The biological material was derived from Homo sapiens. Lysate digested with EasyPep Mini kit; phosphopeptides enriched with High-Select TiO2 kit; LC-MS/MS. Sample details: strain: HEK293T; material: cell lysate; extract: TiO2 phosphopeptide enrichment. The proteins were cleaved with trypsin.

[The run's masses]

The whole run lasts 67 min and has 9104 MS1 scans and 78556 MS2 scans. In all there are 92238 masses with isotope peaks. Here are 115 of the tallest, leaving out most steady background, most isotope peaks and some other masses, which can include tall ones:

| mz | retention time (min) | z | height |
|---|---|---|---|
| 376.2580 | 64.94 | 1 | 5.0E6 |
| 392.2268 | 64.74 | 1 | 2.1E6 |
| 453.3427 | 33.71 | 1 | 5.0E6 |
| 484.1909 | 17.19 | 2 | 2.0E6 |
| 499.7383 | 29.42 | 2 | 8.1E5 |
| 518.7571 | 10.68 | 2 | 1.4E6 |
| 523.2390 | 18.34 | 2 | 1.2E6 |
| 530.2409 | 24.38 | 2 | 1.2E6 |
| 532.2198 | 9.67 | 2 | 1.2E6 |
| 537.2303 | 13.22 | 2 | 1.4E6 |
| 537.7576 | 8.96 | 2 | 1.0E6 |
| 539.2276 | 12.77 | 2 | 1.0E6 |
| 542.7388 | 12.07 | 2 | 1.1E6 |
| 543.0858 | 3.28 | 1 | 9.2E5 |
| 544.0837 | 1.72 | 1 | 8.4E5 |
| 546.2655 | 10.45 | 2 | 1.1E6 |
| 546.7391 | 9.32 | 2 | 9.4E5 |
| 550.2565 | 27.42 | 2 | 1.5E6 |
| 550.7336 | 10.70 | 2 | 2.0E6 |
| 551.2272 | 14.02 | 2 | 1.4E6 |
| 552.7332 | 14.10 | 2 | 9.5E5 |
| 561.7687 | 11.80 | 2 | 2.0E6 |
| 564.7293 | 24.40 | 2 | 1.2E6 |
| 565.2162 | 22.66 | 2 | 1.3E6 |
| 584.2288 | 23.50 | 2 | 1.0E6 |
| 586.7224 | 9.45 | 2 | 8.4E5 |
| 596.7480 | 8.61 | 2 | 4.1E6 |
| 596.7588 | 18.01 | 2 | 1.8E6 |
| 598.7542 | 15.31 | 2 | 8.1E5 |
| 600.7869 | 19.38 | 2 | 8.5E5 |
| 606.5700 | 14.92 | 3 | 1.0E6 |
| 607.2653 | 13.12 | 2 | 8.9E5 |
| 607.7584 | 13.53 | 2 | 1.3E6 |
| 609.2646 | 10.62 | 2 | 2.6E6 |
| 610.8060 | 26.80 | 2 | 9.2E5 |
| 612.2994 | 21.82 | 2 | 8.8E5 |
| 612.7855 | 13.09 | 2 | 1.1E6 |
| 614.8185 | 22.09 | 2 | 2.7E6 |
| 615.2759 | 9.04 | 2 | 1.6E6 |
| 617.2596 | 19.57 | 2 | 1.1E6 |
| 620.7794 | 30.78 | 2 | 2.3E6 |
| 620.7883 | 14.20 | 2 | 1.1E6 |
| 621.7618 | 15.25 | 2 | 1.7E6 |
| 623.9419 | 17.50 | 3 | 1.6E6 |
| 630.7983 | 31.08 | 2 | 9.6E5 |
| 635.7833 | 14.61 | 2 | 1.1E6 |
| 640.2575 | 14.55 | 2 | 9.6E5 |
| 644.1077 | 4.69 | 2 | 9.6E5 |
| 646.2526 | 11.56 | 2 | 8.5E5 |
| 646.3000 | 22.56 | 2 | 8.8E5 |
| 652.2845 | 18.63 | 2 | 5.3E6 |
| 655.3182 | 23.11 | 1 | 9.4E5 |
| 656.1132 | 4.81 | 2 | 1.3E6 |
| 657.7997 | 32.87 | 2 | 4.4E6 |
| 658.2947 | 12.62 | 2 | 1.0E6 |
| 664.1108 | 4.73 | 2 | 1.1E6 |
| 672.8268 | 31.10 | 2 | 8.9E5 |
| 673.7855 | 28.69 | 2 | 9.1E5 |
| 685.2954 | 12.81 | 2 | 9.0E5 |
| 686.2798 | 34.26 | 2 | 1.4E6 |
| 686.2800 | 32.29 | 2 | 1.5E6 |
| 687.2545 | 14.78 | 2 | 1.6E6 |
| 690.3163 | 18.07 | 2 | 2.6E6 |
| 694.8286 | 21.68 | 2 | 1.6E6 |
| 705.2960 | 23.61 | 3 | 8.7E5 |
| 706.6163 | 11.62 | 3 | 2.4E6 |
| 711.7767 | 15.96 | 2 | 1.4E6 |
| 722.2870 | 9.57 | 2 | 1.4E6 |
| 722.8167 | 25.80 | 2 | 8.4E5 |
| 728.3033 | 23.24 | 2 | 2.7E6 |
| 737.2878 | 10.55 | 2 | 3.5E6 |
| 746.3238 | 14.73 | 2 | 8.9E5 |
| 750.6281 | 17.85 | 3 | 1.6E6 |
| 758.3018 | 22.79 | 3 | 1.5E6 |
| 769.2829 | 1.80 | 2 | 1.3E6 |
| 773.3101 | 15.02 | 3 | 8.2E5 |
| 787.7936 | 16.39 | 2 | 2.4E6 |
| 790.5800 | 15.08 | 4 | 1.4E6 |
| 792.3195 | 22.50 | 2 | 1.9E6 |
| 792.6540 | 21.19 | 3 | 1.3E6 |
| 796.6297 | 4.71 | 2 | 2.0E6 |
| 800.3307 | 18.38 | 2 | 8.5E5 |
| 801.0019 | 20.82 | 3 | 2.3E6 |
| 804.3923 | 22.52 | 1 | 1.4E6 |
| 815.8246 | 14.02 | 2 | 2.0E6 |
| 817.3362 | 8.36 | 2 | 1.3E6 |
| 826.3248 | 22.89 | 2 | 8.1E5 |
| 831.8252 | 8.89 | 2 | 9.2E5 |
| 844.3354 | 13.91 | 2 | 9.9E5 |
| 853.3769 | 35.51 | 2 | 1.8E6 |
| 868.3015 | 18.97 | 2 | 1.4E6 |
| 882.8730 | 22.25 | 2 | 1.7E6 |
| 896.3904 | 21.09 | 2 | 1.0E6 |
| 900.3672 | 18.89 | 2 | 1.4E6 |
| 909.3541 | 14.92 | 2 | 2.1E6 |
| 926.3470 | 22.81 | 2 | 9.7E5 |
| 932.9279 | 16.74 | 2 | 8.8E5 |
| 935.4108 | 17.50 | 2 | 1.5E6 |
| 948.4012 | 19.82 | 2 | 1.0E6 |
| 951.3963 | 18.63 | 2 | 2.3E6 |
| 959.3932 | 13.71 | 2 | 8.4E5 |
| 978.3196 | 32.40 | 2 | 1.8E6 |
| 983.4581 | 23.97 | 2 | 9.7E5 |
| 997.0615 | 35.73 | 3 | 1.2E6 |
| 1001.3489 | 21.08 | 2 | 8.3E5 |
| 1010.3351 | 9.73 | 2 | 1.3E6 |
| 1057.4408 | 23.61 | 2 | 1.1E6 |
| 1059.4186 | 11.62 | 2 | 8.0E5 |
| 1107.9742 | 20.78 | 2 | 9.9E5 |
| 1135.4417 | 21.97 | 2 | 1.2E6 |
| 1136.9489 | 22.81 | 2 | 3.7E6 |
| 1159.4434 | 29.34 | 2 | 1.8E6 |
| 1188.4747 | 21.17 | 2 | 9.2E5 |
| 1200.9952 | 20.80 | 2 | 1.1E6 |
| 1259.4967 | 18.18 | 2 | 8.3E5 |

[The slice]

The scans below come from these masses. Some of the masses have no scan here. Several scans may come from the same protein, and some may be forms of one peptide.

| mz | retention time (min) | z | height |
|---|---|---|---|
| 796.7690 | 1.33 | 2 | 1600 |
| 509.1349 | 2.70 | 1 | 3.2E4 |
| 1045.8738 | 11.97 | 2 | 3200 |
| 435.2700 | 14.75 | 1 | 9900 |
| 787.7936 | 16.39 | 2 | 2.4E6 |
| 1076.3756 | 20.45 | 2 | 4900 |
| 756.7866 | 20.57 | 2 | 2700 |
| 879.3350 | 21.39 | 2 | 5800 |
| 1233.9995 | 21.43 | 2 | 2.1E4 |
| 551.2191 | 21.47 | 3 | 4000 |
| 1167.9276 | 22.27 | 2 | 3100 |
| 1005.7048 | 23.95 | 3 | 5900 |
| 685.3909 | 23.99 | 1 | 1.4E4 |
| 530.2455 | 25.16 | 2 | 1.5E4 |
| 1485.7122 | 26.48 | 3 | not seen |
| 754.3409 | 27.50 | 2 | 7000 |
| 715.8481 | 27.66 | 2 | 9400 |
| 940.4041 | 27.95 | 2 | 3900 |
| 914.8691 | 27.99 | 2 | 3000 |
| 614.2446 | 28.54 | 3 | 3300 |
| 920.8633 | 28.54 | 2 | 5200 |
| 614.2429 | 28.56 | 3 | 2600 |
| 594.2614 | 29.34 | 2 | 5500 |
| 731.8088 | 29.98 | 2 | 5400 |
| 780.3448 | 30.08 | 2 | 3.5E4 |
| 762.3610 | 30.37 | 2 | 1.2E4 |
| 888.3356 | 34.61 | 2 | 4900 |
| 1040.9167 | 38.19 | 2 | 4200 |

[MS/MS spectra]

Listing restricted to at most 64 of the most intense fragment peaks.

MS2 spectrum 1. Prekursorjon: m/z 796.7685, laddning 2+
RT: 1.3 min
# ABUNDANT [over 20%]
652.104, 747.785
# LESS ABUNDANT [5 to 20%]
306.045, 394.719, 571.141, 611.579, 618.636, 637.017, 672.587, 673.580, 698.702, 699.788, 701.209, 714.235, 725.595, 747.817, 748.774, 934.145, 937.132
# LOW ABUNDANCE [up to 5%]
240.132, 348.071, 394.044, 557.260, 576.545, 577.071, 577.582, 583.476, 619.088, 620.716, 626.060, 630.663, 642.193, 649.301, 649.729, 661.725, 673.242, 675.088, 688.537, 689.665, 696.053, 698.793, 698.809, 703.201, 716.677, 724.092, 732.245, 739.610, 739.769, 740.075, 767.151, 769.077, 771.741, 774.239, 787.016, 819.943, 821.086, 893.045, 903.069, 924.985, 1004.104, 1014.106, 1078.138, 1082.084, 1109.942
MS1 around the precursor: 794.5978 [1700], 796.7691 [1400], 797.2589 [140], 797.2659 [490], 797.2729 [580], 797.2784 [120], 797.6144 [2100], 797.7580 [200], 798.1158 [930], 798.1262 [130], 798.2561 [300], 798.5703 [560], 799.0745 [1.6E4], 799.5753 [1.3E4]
What it could be:
- GDY[+79.9663]Y[+79.9663]EAHQMYR (prob. 0.45)
- GDYY[+79.9663]EAHQMY[+79.9663]R (prob. 0.10)
Same sequence; the site is what is uncertain.
Peaks accounted for under the best match:
b10-17^2+: 701.209
prec-98^2+: 747.785

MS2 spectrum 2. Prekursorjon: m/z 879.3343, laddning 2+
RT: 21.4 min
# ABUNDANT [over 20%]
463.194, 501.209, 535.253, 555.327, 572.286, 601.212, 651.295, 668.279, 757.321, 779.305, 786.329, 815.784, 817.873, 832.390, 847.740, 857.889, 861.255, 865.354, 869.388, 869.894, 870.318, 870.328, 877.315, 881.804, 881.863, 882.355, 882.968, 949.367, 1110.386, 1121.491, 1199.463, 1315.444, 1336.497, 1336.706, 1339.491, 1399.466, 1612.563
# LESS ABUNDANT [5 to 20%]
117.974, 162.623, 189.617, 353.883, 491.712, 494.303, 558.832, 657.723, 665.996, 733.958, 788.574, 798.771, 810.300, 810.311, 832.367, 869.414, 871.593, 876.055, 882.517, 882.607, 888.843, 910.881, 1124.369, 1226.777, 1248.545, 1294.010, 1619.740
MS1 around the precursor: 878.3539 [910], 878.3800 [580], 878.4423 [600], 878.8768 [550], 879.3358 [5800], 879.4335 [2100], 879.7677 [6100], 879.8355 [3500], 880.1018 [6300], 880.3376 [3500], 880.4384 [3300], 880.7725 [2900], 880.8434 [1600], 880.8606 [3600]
What it could be:
- KTESGMY[+79.9663]AC[+57.0215]DLC[+57.0215]DK (prob. 0.90)
Peaks accounted for:
y4: 535.253
y6: 810.311
prec-18^2+: 870.328
b7: 877.315
y8: 1124.369
b11: 1336.497
y11: 1399.466

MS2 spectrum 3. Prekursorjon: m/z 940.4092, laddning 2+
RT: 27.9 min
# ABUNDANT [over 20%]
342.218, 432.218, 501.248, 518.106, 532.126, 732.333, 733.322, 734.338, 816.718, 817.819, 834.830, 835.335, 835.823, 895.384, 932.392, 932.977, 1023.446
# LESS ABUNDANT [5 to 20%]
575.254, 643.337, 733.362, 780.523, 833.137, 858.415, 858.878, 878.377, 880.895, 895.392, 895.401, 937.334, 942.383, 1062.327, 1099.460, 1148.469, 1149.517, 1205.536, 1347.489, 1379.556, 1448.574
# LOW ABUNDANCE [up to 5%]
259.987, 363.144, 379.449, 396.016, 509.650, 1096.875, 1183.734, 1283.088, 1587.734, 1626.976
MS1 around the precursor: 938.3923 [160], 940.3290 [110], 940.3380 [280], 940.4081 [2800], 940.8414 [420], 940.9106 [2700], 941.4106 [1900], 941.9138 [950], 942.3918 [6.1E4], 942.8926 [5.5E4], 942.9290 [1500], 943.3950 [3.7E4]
What it could be:
- VIQC[+57.0215]Y[+79.9663]IQYGNEEQR (prob. 0.90)
Peaks accounted for:
y3: 432.218
b4: 501.248
internal QC[+57.0215]Y[+79.9663]: 532.126
y6: 732.333
y7-17: 878.377
y7: 895.392
y8: 1023.446
b8: 1148.469
y10: 1379.556
b11: 1448.574

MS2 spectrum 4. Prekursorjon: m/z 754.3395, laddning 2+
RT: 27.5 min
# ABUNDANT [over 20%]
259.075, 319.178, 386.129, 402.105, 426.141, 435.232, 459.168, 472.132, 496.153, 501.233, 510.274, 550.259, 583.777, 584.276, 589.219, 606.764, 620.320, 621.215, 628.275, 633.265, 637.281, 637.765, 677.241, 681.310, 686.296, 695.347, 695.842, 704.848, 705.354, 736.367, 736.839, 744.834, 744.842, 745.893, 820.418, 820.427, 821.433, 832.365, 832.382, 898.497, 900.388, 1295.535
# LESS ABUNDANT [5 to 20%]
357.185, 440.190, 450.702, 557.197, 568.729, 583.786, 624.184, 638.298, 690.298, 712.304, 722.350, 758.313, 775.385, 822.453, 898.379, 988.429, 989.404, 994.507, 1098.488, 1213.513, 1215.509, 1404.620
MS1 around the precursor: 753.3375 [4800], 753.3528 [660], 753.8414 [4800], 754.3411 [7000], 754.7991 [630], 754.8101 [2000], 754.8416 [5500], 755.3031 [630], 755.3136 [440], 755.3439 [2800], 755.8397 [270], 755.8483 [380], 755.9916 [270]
What it could be:
- S[+79.9663]KYEIAVETEMK (prob. 0.70)
- SKY[+79.9663]EIAVETEMK (prob. 0.20)
Same sequence; the site is what is uncertain.
Peaks accounted for under the best match:
b3: 459.168
b10-18^2+: 606.764
y5: 637.281
prec-98^2+: 705.354
y6: 736.367
b10-17: 1213.513

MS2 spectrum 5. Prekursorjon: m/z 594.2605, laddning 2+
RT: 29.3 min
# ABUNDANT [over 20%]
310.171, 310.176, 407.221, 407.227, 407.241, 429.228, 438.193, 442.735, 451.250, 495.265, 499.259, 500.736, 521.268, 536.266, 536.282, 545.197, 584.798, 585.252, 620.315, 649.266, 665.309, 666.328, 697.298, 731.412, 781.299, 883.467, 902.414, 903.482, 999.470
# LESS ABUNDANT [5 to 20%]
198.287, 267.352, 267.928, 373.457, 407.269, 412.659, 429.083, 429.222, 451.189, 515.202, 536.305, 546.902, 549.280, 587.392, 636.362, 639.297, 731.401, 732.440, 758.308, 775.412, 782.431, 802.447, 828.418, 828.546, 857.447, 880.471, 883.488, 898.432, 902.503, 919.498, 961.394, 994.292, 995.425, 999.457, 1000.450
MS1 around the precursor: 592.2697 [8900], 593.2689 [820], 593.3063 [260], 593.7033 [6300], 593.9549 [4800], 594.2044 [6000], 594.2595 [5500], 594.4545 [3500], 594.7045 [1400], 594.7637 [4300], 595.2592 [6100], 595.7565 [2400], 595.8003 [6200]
What it could be:
- GMTS[+79.9663]PINPYK (prob. 0.90)
- GMT[+79.9663]SPINPYK (prob. 0.05)
Same sequence; the site is what is uncertain.
Peaks accounted for under the best match:
y2: 310.176
y3: 407.227
y8-98^2+: 451.250
y4: 521.268
prec-18^2+: 585.252
y6: 731.412
b7: 781.299
y8: 999.457

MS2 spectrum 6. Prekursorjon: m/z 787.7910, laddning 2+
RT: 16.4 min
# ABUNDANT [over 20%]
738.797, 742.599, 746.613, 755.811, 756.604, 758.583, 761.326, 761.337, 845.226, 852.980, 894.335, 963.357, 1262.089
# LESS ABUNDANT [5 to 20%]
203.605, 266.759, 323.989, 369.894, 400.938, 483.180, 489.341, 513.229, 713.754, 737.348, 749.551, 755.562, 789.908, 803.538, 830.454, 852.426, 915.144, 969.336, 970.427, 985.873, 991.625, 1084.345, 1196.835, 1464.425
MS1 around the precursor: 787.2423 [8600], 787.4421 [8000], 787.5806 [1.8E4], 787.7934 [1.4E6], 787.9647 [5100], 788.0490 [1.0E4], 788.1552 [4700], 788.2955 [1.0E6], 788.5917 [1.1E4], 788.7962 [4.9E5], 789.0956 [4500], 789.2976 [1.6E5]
What it could be: no reliable match

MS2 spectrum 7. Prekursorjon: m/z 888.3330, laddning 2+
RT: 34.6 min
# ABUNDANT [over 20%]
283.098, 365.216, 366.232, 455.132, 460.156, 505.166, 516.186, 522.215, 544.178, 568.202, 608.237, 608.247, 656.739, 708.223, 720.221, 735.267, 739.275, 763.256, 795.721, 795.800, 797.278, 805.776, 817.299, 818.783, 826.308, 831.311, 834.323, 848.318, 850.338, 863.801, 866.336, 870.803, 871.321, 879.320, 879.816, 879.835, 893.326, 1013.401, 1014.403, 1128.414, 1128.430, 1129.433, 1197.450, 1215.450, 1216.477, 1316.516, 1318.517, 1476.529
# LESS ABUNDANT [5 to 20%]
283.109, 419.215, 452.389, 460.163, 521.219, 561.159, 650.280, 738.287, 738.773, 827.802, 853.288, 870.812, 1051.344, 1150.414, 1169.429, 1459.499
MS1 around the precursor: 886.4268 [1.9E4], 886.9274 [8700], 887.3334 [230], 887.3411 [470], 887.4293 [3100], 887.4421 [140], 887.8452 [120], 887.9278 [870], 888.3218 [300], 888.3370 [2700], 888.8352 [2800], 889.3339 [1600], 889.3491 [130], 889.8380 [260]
What it could be:
- NANC[+57.0215]TSDFEEY[+79.9663]FAK (prob. 0.99)
Peaks accounted for:
b3-17: 283.109
y3: 365.216
b4: 460.163
b5-17: 544.178
y9^2+: 608.237
y4: 608.247
y11^2+: 738.773
y11^2+ isotope: 739.275
b7: 763.256
y12^2+: 795.800
y13^2+: 831.311
y6-18: 848.318
y6: 866.336
prec-18^2+: 879.320
prec-17^2+: 879.816
b8-17: 893.326
y7: 1013.401
y8: 1128.430
y8 isotope: 1129.433
b10-18: 1150.414
y9-18: 1197.450
y9: 1215.450
y10: 1316.516
y11-17: 1459.499
y11: 1476.529

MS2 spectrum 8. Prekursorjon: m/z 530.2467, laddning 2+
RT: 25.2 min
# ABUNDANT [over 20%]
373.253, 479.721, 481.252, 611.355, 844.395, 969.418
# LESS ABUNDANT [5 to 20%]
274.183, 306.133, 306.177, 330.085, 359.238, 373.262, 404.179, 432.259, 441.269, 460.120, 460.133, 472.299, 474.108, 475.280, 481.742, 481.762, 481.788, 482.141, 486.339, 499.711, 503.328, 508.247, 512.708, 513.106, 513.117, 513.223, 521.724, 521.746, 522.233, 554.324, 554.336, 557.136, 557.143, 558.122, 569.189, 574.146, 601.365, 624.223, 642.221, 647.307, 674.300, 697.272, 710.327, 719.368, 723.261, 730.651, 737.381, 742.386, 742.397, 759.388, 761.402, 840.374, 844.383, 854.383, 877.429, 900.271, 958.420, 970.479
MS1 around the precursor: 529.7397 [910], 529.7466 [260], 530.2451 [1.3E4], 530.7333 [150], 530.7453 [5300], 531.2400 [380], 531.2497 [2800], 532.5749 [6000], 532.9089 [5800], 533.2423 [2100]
What it could be:
- TNY[+79.9663]DIVVR (prob. 0.99)
Peaks accounted for:
y2: 274.183
y3: 373.253
y7^2+: 479.721
prec-98^2+: 481.252
y4: 486.339
prec-17^2+: 521.724
b4-17: 557.136
b4: 574.146
y5: 601.365
y6: 844.395
y7: 958.420

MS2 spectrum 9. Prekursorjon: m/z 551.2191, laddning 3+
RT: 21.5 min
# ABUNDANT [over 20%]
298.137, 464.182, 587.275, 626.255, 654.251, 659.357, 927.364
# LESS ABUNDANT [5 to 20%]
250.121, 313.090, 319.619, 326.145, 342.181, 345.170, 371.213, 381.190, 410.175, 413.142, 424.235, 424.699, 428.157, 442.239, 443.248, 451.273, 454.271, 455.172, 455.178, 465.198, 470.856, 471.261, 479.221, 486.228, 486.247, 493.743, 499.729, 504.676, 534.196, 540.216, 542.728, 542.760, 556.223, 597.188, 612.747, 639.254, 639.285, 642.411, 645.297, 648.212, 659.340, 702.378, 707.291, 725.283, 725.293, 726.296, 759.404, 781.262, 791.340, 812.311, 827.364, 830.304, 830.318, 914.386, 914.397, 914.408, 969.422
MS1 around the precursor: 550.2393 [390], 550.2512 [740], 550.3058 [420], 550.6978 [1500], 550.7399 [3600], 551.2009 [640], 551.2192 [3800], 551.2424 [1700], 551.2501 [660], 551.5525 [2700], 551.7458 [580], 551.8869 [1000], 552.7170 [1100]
What it could be:
- IY[+79.9663]APEAPY[+79.9663]TSHDK (prob. 0.99)
Peaks accounted for:
internal APE: 298.137
internal TSH: 326.145
y3-18: 381.190
b3: 428.157
y7-18^2+: 455.178
y7^2+: 464.182
y4: 486.228
y5: 587.275
y10^2+: 612.747
a5: 626.255
y11-18^2+: 639.254
b5: 654.251
b6: 725.293
y6: 830.304
y7: 927.364

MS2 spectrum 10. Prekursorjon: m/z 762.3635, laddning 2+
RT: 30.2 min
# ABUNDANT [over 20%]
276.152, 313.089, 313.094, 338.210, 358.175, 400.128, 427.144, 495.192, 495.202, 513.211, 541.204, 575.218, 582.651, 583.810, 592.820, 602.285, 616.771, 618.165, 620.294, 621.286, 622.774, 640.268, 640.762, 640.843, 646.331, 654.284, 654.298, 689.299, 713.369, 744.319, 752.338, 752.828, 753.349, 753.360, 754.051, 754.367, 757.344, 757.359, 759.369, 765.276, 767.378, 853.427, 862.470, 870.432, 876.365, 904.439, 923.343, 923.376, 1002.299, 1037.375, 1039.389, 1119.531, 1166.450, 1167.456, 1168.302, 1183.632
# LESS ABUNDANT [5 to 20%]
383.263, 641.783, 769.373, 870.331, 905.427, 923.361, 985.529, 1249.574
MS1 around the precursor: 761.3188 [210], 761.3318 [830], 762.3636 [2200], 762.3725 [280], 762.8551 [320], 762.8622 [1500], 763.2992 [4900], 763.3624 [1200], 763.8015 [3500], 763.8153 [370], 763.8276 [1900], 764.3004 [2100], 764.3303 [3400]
What it could be:
- Y[+79.9663]PSLLLHSQEEK (prob. 0.99)
Peaks accounted for:
y2: 276.152
a2: 313.094
a3: 400.128
a4: 513.211
b4: 541.204
y10-17^2+: 583.810
y5-18: 602.285
y5: 620.294
y11^2+: 640.843
b5: 654.284
b11^2+: 689.299
prec-98^2+: 713.369
prec-18^2+: 753.360
y6: 757.344
b6: 767.378
y7: 870.432
b7: 904.439
b9: 1119.531
y10: 1183.632

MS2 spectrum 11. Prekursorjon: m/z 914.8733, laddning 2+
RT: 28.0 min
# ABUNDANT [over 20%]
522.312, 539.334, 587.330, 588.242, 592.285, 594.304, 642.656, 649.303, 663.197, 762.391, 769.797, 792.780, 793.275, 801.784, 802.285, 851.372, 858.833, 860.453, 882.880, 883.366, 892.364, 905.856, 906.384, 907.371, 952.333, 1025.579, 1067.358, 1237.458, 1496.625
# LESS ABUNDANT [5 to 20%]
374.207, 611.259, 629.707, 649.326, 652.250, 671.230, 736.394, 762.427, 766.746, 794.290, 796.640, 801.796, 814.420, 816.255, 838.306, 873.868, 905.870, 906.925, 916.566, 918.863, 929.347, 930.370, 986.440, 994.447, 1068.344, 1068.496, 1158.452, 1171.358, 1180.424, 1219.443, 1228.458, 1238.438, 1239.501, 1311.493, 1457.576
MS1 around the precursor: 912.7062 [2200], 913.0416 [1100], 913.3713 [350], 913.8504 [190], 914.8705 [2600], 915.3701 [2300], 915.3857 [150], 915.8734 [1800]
What it could be:
- LLM[+15.9949]M[+15.9949]AGIDDC[+57.0215]Y[+79.9663]TSAR (prob. 0.85)
Peaks accounted for:
b3: 374.207
b5: 592.285
b6: 649.303
b7: 762.391
y13-18^2+: 792.780
y13-17^2+: 793.275
y13^2+: 801.784
prec-18^2+: 905.870
y7: 952.333
y8: 1067.358
y9: 1180.424
y10-18: 1219.443
y10: 1237.458

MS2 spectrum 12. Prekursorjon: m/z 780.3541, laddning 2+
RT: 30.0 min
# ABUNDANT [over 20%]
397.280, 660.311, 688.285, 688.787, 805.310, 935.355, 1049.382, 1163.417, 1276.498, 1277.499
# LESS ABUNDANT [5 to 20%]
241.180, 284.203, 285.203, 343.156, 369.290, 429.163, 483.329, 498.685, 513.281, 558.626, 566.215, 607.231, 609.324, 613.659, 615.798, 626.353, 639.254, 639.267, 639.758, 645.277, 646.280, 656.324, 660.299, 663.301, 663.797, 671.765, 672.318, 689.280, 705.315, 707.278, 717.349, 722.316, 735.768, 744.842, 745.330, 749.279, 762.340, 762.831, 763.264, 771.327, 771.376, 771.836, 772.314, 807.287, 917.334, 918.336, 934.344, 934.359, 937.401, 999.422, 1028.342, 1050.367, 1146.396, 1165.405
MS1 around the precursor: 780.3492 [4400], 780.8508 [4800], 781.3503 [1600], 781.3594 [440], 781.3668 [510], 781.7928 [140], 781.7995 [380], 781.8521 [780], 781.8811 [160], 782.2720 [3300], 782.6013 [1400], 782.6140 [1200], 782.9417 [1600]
What it could be:
- ALVINDEC[+57.0215]Y[+79.9663]QVR (prob. 0.99)
Peaks accounted for:
b4: 397.280
b6-17: 609.324
b6: 626.353
y4: 645.277
y10^2+: 688.285
y10^2+ isotope: 688.787
y11^2+: 744.842
prec-17^2+: 771.836
y5: 805.310
y6-17: 917.334
y6-17 isotope: 918.336
y6: 934.344
y7: 1049.382
y8-17: 1146.396
y8: 1163.417
y9: 1276.498
y9 isotope: 1277.499

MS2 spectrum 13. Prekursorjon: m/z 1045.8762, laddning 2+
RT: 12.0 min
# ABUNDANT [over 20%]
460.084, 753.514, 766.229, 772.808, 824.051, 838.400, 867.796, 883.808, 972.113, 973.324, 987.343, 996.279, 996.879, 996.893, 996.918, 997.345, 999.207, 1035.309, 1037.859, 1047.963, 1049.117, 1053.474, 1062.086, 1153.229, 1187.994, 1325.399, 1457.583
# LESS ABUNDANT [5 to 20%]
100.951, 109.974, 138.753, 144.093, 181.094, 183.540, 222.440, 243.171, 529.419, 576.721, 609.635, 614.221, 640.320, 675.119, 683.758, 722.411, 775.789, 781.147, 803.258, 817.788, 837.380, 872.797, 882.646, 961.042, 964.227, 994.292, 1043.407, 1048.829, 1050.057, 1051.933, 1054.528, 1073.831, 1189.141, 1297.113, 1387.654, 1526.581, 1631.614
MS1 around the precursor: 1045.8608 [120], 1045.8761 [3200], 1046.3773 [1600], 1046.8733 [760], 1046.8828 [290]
What it could be:
- S[+79.9663]YESSEDC[+57.0215]SEAAGS[+79.9663]PARK (prob. 0.75)
- SY[+79.9663]ESSEDC[+57.0215]SEAAGS[+79.9663]PARK (prob. 0.05)
- S[+79.9663]YESSEDC[+57.0215]S[+79.9663]EAAGSPARK (prob. 0.05)
Same sequence; the site is what is uncertain.
Peaks accounted for under the best match:
y14^2+: 772.808
prec-98^2+: 996.879
y10: 1053.474
b11: 1325.399
y13: 1457.583
y14-18: 1526.581
y15: 1631.614

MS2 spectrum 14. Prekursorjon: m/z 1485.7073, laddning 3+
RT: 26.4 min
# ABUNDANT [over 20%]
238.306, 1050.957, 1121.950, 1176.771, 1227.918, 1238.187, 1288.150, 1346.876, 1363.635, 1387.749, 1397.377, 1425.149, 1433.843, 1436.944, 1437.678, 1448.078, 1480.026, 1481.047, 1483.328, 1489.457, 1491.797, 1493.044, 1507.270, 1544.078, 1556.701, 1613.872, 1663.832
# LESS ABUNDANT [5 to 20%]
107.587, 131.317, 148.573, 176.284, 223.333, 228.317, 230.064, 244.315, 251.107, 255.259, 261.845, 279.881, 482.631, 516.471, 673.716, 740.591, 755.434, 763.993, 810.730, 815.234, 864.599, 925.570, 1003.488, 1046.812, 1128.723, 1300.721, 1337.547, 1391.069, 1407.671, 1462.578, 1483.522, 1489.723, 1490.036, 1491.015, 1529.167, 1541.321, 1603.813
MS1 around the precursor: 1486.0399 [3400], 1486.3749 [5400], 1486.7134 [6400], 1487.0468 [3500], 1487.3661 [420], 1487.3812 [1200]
What it could be: no reliable match

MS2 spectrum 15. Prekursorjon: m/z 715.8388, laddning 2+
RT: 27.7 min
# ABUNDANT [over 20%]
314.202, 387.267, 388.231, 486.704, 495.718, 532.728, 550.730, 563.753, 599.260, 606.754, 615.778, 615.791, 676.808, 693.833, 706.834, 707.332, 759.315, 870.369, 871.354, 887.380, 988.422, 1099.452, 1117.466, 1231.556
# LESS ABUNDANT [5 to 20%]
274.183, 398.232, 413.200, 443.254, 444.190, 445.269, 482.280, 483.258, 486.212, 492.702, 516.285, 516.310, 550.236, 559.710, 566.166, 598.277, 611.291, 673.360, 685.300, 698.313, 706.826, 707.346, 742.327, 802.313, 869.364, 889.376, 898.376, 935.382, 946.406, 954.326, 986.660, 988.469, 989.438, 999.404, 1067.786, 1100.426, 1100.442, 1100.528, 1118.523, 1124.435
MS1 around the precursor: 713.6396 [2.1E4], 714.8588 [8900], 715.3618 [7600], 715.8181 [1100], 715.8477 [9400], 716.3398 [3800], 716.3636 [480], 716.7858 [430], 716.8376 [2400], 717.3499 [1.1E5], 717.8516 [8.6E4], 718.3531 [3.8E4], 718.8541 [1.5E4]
What it could be:
- SLLETQY[+79.9663]QNVR (prob. 0.99)
Peaks accounted for:
y2: 274.183
b3: 314.202
y3: 388.231
b4: 443.254
y6^2+: 444.190
y7-17^2+: 486.212
y4: 516.285
y8-18^2+: 550.236
y8-17^2+: 550.730
y9^2+: 615.778
prec-18^2+: 706.834
prec-17^2+: 707.332
y5: 759.315
y6: 887.380
b7-17: 898.376
y7: 988.422
y8-18: 1099.452
y8-17: 1100.442
y8: 1117.466

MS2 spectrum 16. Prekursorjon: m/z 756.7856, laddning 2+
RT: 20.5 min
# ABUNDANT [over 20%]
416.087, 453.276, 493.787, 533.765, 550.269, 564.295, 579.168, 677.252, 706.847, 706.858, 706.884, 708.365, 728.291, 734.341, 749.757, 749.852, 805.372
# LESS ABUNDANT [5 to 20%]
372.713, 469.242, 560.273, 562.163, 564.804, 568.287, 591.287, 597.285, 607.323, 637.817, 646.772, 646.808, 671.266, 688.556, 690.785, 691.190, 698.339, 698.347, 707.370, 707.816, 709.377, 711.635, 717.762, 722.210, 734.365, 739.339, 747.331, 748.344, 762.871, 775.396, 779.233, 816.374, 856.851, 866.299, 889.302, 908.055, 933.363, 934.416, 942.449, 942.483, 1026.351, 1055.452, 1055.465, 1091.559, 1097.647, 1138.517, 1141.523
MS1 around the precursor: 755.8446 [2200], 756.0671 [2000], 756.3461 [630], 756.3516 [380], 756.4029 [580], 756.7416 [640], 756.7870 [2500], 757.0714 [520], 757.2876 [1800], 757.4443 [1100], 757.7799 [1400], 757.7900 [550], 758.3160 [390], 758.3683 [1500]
What it could be:
- GDY[+79.9663]YEAHQMYR (prob. 0.90)
Peaks accounted for:
b3: 416.087
y4: 597.285
y5: 734.341
b6: 779.233
y6: 805.372
y7: 934.416
b8-18: 1026.351

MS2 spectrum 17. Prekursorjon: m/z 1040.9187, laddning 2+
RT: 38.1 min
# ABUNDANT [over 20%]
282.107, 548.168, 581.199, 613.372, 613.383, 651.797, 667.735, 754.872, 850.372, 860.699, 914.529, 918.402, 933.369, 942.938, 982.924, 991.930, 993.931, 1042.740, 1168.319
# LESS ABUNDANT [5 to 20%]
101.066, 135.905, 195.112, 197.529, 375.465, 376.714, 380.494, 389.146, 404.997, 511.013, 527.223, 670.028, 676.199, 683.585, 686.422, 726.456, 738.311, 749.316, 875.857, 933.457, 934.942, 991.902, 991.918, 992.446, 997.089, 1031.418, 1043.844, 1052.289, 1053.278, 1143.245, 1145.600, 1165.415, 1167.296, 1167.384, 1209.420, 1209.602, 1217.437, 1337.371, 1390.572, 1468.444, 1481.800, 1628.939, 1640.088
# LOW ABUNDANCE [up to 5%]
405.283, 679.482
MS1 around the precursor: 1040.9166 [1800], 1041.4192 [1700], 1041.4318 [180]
What it could be:
- SQSSHS[+79.9663]Y[+79.9663]DDSTLPLIDR (prob. 0.75)
Peaks accounted for:
b5: 527.223
y5: 613.372
b6-18: 676.199
y6: 726.456
y8: 914.529
y15^2+: 933.369
prec-98^2+: 991.930
b8: 1052.289
b9: 1167.296
b11-18: 1337.371
b12: 1468.444

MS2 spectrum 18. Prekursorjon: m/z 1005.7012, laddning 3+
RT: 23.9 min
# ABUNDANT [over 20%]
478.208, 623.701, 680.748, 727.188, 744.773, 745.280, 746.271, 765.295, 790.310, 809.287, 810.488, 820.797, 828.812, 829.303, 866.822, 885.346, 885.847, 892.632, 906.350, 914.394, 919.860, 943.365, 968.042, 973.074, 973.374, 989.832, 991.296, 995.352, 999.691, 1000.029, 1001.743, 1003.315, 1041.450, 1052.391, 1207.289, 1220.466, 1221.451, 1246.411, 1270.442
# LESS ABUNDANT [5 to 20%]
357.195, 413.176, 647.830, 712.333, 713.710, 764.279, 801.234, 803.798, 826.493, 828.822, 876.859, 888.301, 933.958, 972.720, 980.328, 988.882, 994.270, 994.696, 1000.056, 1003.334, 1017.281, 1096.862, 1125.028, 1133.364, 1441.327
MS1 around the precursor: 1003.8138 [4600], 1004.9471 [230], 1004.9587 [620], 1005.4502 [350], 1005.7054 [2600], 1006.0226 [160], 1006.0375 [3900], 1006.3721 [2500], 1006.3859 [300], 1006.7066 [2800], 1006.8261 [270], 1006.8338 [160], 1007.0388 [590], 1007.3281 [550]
What it could be:
- HSTSPSLDSEY[+79.9663]NEELNEDDS[+79.9663]QSDEK (prob. 0.70)
- HSTSPSLDSEY[+79.9663]NEELNEDDSQS[+79.9663]DEK (prob. 0.20)
Same sequence; the site is what is uncertain.
Peaks accounted for under the best match:
b4: 413.176
y4: 478.208
y10^2+: 623.701
y12^2+: 744.773
y12^2+ isotope: 745.280
b13^2+: 764.279
y7-98: 790.310
y13^2+: 809.287
b14^2+: 828.812
b15^2+: 885.346
b15^2+ isotope: 885.847
y7: 888.301
prec-18^3+: 999.691
prec-17^3+: 1000.029
y8: 1003.334
b10: 1041.450
b21-98^2+: 1220.466
y10: 1246.411

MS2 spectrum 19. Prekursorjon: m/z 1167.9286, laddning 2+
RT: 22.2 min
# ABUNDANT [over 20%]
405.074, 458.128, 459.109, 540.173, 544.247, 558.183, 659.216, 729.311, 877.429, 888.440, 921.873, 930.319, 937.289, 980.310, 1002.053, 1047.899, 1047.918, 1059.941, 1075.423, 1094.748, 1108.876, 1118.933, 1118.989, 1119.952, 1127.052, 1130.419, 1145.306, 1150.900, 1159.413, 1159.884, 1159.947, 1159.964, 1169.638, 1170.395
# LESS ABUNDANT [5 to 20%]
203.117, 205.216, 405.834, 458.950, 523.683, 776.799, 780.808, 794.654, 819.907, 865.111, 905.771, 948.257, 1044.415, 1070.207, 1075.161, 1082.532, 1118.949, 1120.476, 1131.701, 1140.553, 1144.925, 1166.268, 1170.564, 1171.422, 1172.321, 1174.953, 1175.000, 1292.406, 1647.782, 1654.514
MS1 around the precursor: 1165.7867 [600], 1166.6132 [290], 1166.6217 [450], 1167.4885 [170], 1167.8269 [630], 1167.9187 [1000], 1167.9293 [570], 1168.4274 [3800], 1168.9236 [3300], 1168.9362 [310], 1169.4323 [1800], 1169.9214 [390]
What it could be:
- RSGPTDDGEEEMEEDTVT[+79.9663]NGS (prob. 0.40)
- RSGPTDDGEEEMEEDT[+79.9663]VTNGS (prob. 0.15)
Same sequence; the site is what is uncertain.
Peaks accounted for under the best match:
y4: 458.128
y5-17: 540.173
b7: 729.311
b10: 1044.415
prec-98^2+: 1118.949
prec-17^2+: 1159.413

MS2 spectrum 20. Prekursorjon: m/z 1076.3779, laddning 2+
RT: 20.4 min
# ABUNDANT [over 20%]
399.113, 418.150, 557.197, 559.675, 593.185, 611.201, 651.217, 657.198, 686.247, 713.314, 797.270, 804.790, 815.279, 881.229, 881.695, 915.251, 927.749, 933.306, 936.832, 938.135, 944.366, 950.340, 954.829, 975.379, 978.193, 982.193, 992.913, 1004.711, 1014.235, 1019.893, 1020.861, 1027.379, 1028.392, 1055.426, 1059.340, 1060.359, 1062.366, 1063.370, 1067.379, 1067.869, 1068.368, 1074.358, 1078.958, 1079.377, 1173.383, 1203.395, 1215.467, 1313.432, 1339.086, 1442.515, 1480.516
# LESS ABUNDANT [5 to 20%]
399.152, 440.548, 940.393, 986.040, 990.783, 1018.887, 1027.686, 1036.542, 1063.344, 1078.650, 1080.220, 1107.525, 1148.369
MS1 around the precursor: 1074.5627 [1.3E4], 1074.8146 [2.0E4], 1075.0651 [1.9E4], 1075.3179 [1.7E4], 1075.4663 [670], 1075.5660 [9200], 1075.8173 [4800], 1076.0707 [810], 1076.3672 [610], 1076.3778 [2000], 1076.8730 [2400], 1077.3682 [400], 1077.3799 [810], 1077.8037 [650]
What it could be:
- QDGDEEFEEEEEES[+79.9663]ENK (prob. 0.90)
Peaks accounted for:
b4-17: 399.113
y4: 557.197
y9-17^2+: 593.185
b6-17: 657.198
y5: 686.247
y6-18: 797.270
y6: 815.279
b8-17: 933.306
b8: 950.340
y15^2+: 954.829
y8-98: 975.379
prec-98^2+: 1027.379
b9-17: 1062.366
b9-17 isotope: 1063.370
prec-18^2+: 1067.379
prec-17^2+: 1067.869
prec-17^2+ isotope: 1068.368
b9: 1079.377
y10-18: 1313.432

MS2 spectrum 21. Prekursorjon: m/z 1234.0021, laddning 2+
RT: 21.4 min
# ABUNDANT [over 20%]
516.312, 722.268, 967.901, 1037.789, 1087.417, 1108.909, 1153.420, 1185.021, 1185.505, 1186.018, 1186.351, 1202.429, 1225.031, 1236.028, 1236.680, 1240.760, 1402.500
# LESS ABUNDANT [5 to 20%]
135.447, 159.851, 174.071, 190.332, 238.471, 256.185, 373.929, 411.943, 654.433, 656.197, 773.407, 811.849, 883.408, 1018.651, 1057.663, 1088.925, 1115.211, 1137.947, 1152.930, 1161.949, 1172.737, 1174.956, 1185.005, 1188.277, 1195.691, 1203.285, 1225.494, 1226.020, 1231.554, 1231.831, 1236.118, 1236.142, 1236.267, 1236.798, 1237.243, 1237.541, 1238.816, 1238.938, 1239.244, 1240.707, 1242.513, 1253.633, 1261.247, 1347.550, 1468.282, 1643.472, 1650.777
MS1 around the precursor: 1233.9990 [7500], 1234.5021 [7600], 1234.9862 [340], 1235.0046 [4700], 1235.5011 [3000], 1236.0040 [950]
What it could be:
- YQEDS[+79.9663]DPERSDYEEQQLQK (prob. 0.25)
- YQEDSDPERSDY[+79.9663]EEQQLQK (prob. 0.25)
- YQEDSDPERS[+79.9663]DYEEQQLQK (prob. 0.10)
Same sequence; the site is what is uncertain.
Peaks accounted for under the best match:
y4: 516.312
y6: 773.407
prec-98^2+: 1185.005
prec-17^2+: 1225.494
b11: 1402.500

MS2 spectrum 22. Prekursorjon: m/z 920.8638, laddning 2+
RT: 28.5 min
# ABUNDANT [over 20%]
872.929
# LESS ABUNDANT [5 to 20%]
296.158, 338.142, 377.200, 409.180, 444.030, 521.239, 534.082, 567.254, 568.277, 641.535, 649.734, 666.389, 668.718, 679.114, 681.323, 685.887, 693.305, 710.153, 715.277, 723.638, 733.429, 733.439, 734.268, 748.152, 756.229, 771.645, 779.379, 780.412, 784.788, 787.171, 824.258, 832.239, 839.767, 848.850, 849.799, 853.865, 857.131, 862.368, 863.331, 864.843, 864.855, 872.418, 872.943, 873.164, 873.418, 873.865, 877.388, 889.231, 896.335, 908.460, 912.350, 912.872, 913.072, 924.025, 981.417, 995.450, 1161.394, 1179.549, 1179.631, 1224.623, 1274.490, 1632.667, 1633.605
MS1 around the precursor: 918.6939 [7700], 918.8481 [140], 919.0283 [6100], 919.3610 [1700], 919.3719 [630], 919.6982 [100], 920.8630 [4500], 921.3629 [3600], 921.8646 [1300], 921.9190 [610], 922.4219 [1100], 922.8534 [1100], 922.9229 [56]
What it could be:
- HAEASAIVEY[+79.9663]AY[+79.9663]NDK (prob. 0.90)
Peaks accounted for:
b3: 338.142
b4: 409.180
b6: 567.254
b9: 908.460
prec-17^2+: 912.350
y8: 1161.394
y9: 1274.490

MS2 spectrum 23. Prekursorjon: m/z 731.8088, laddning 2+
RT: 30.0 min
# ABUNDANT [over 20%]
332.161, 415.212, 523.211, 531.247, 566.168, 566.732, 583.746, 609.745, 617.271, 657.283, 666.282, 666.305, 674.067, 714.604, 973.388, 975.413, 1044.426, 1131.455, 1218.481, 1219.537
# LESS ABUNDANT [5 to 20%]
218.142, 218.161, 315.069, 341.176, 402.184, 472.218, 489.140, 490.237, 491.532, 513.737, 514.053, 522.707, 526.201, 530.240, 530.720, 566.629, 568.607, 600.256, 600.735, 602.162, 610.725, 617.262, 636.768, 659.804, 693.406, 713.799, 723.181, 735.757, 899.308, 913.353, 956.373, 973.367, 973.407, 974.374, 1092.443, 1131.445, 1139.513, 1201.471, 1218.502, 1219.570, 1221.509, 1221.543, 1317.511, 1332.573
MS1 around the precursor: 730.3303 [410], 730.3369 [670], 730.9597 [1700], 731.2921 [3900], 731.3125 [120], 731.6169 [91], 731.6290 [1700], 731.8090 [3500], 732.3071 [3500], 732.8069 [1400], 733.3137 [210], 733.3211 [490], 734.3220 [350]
What it could be:
- MLSSAY[+79.9663]ISDHMK (prob. 0.99)
Peaks accounted for:
b3: 332.161
y3: 415.212
b5-18: 472.218
internal SSAY[+79.9663]: 489.140
b5: 490.237
y8^2+: 522.707
y4: 530.240
y5-17: 600.256
y10-18^2+: 600.735
y10^2+: 609.745
y5: 617.271
y11-18^2+: 657.283
y11^2+: 666.282
y7-17: 956.373
y7: 973.388
y8: 1044.426
y9: 1131.455
y10-17: 1201.471
y10: 1218.481

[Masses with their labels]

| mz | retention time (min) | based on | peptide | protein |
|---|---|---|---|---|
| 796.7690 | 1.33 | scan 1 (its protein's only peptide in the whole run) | GDY[+79.9663]Y[+79.9663]EAHQMYR (only a guess) | GET4, if the peptide is right (rests on one peptide) |
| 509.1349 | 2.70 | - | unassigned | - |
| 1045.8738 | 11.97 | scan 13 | S[+79.9663]YESSEDC[+57.0215]SEAAGS[+79.9663]PARK (site uncertain) | ALKBH5 |
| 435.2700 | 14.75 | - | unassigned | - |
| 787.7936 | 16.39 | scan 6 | unassigned | - |
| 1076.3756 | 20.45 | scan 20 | QDGDEEFEEEEEES[+79.9663]ENK | ZEB2 |
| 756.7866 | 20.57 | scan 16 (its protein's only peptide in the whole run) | GDY[+79.9663]YEAHQMYR | GET4 (rests on one peptide) |
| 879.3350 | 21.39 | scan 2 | KTESGMY[+79.9663]AC[+57.0215]DLC[+57.0215]DK | ZEB2 |
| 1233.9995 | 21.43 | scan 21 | YQEDS[+79.9663]DPERSDYEEQQLQK (only a guess) | ALKBH5, if the peptide is right |
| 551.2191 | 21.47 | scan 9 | IY[+79.9663]APEAPY[+79.9663]TSHDK | PDS5A |
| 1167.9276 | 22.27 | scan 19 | RSGPTDDGEEEMEEDTVT[+79.9663]NGS (only a guess) | SNRPA1, if the peptide is right |
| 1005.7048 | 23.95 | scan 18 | HSTSPSLDSEY[+79.9663]NEELNEDDS[+79.9663]QSDEK (site uncertain) | RFC1 |
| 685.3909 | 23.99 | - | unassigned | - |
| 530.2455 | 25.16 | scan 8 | TNY[+79.9663]DIVVR | PUM3 |
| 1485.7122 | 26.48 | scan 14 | unassigned | - |
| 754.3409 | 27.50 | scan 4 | S[+79.9663]KYEIAVETEMK (site uncertain) | RFC1 |
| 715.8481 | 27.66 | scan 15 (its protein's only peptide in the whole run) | SLLETQY[+79.9663]QNVR | NAA80 (rests on one peptide) |
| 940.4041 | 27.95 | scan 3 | VIQC[+57.0215]Y[+79.9663]IQYGNEEQR | PUM3 |
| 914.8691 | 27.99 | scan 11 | LLM[+15.9949]M[+15.9949]AGIDDC[+57.0215]Y[+79.9663]TSAR | RPS2 |
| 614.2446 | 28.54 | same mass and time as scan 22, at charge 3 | HAEASAIVEY[+79.9663]AY[+79.9663]NDK | PUM3 |
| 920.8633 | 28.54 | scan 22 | HAEASAIVEY[+79.9663]AY[+79.9663]NDK | PUM3 |
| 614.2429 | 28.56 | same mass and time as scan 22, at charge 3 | HAEASAIVEY[+79.9663]AY[+79.9663]NDK | PUM3 |
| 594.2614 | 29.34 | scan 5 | GMTS[+79.9663]PINPYK (site uncertain) | ZEB2 |
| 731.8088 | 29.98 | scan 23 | MLSSAY[+79.9663]ISDHMK | MAZ |
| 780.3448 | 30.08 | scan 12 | ALVINDEC[+57.0215]Y[+79.9663]QVR | PDS5A |
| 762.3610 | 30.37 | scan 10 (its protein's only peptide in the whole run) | Y[+79.9663]PSLLLHSQEEK | ANKHD1 (rests on one peptide) |
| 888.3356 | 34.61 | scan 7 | NANC[+57.0215]TSDFEEY[+79.9663]FAK | ZEB2 |
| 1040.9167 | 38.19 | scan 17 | SQSSHS[+79.9663]Y[+79.9663]DDSTLPLIDR (uncertain) | CTNND1, if the peptide is right |

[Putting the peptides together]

- Scans 2, 5, 7 and 20: 4 peptides of Zinc finger E-box-binding homeobox 2 (ZEB2, O60315). These scans cover residues 137-150, 644-653, 993-1006 and 1154-1170 of its 1214 residues.
- Scans 3, 8 and 22: 3 peptides of Pumilio homolog 3 (PUM3, Q15397). These scans cover residues 130-137, 182-195 and 248-262 of its 648 residues.
- Scans 4 and 18: 2 peptides of Replication factor C subunit 1 (RFC1, P35251). These scans cover residues 487-498 and 1085-1109 of its 1148 residues.
- Scans 9 and 12: 2 peptides of Sister chromatid cohesion protein PDS5 homolog A (PDS5A, Q29RF7). These scans cover residues 100-112 and 918-929 of its 1337 residues.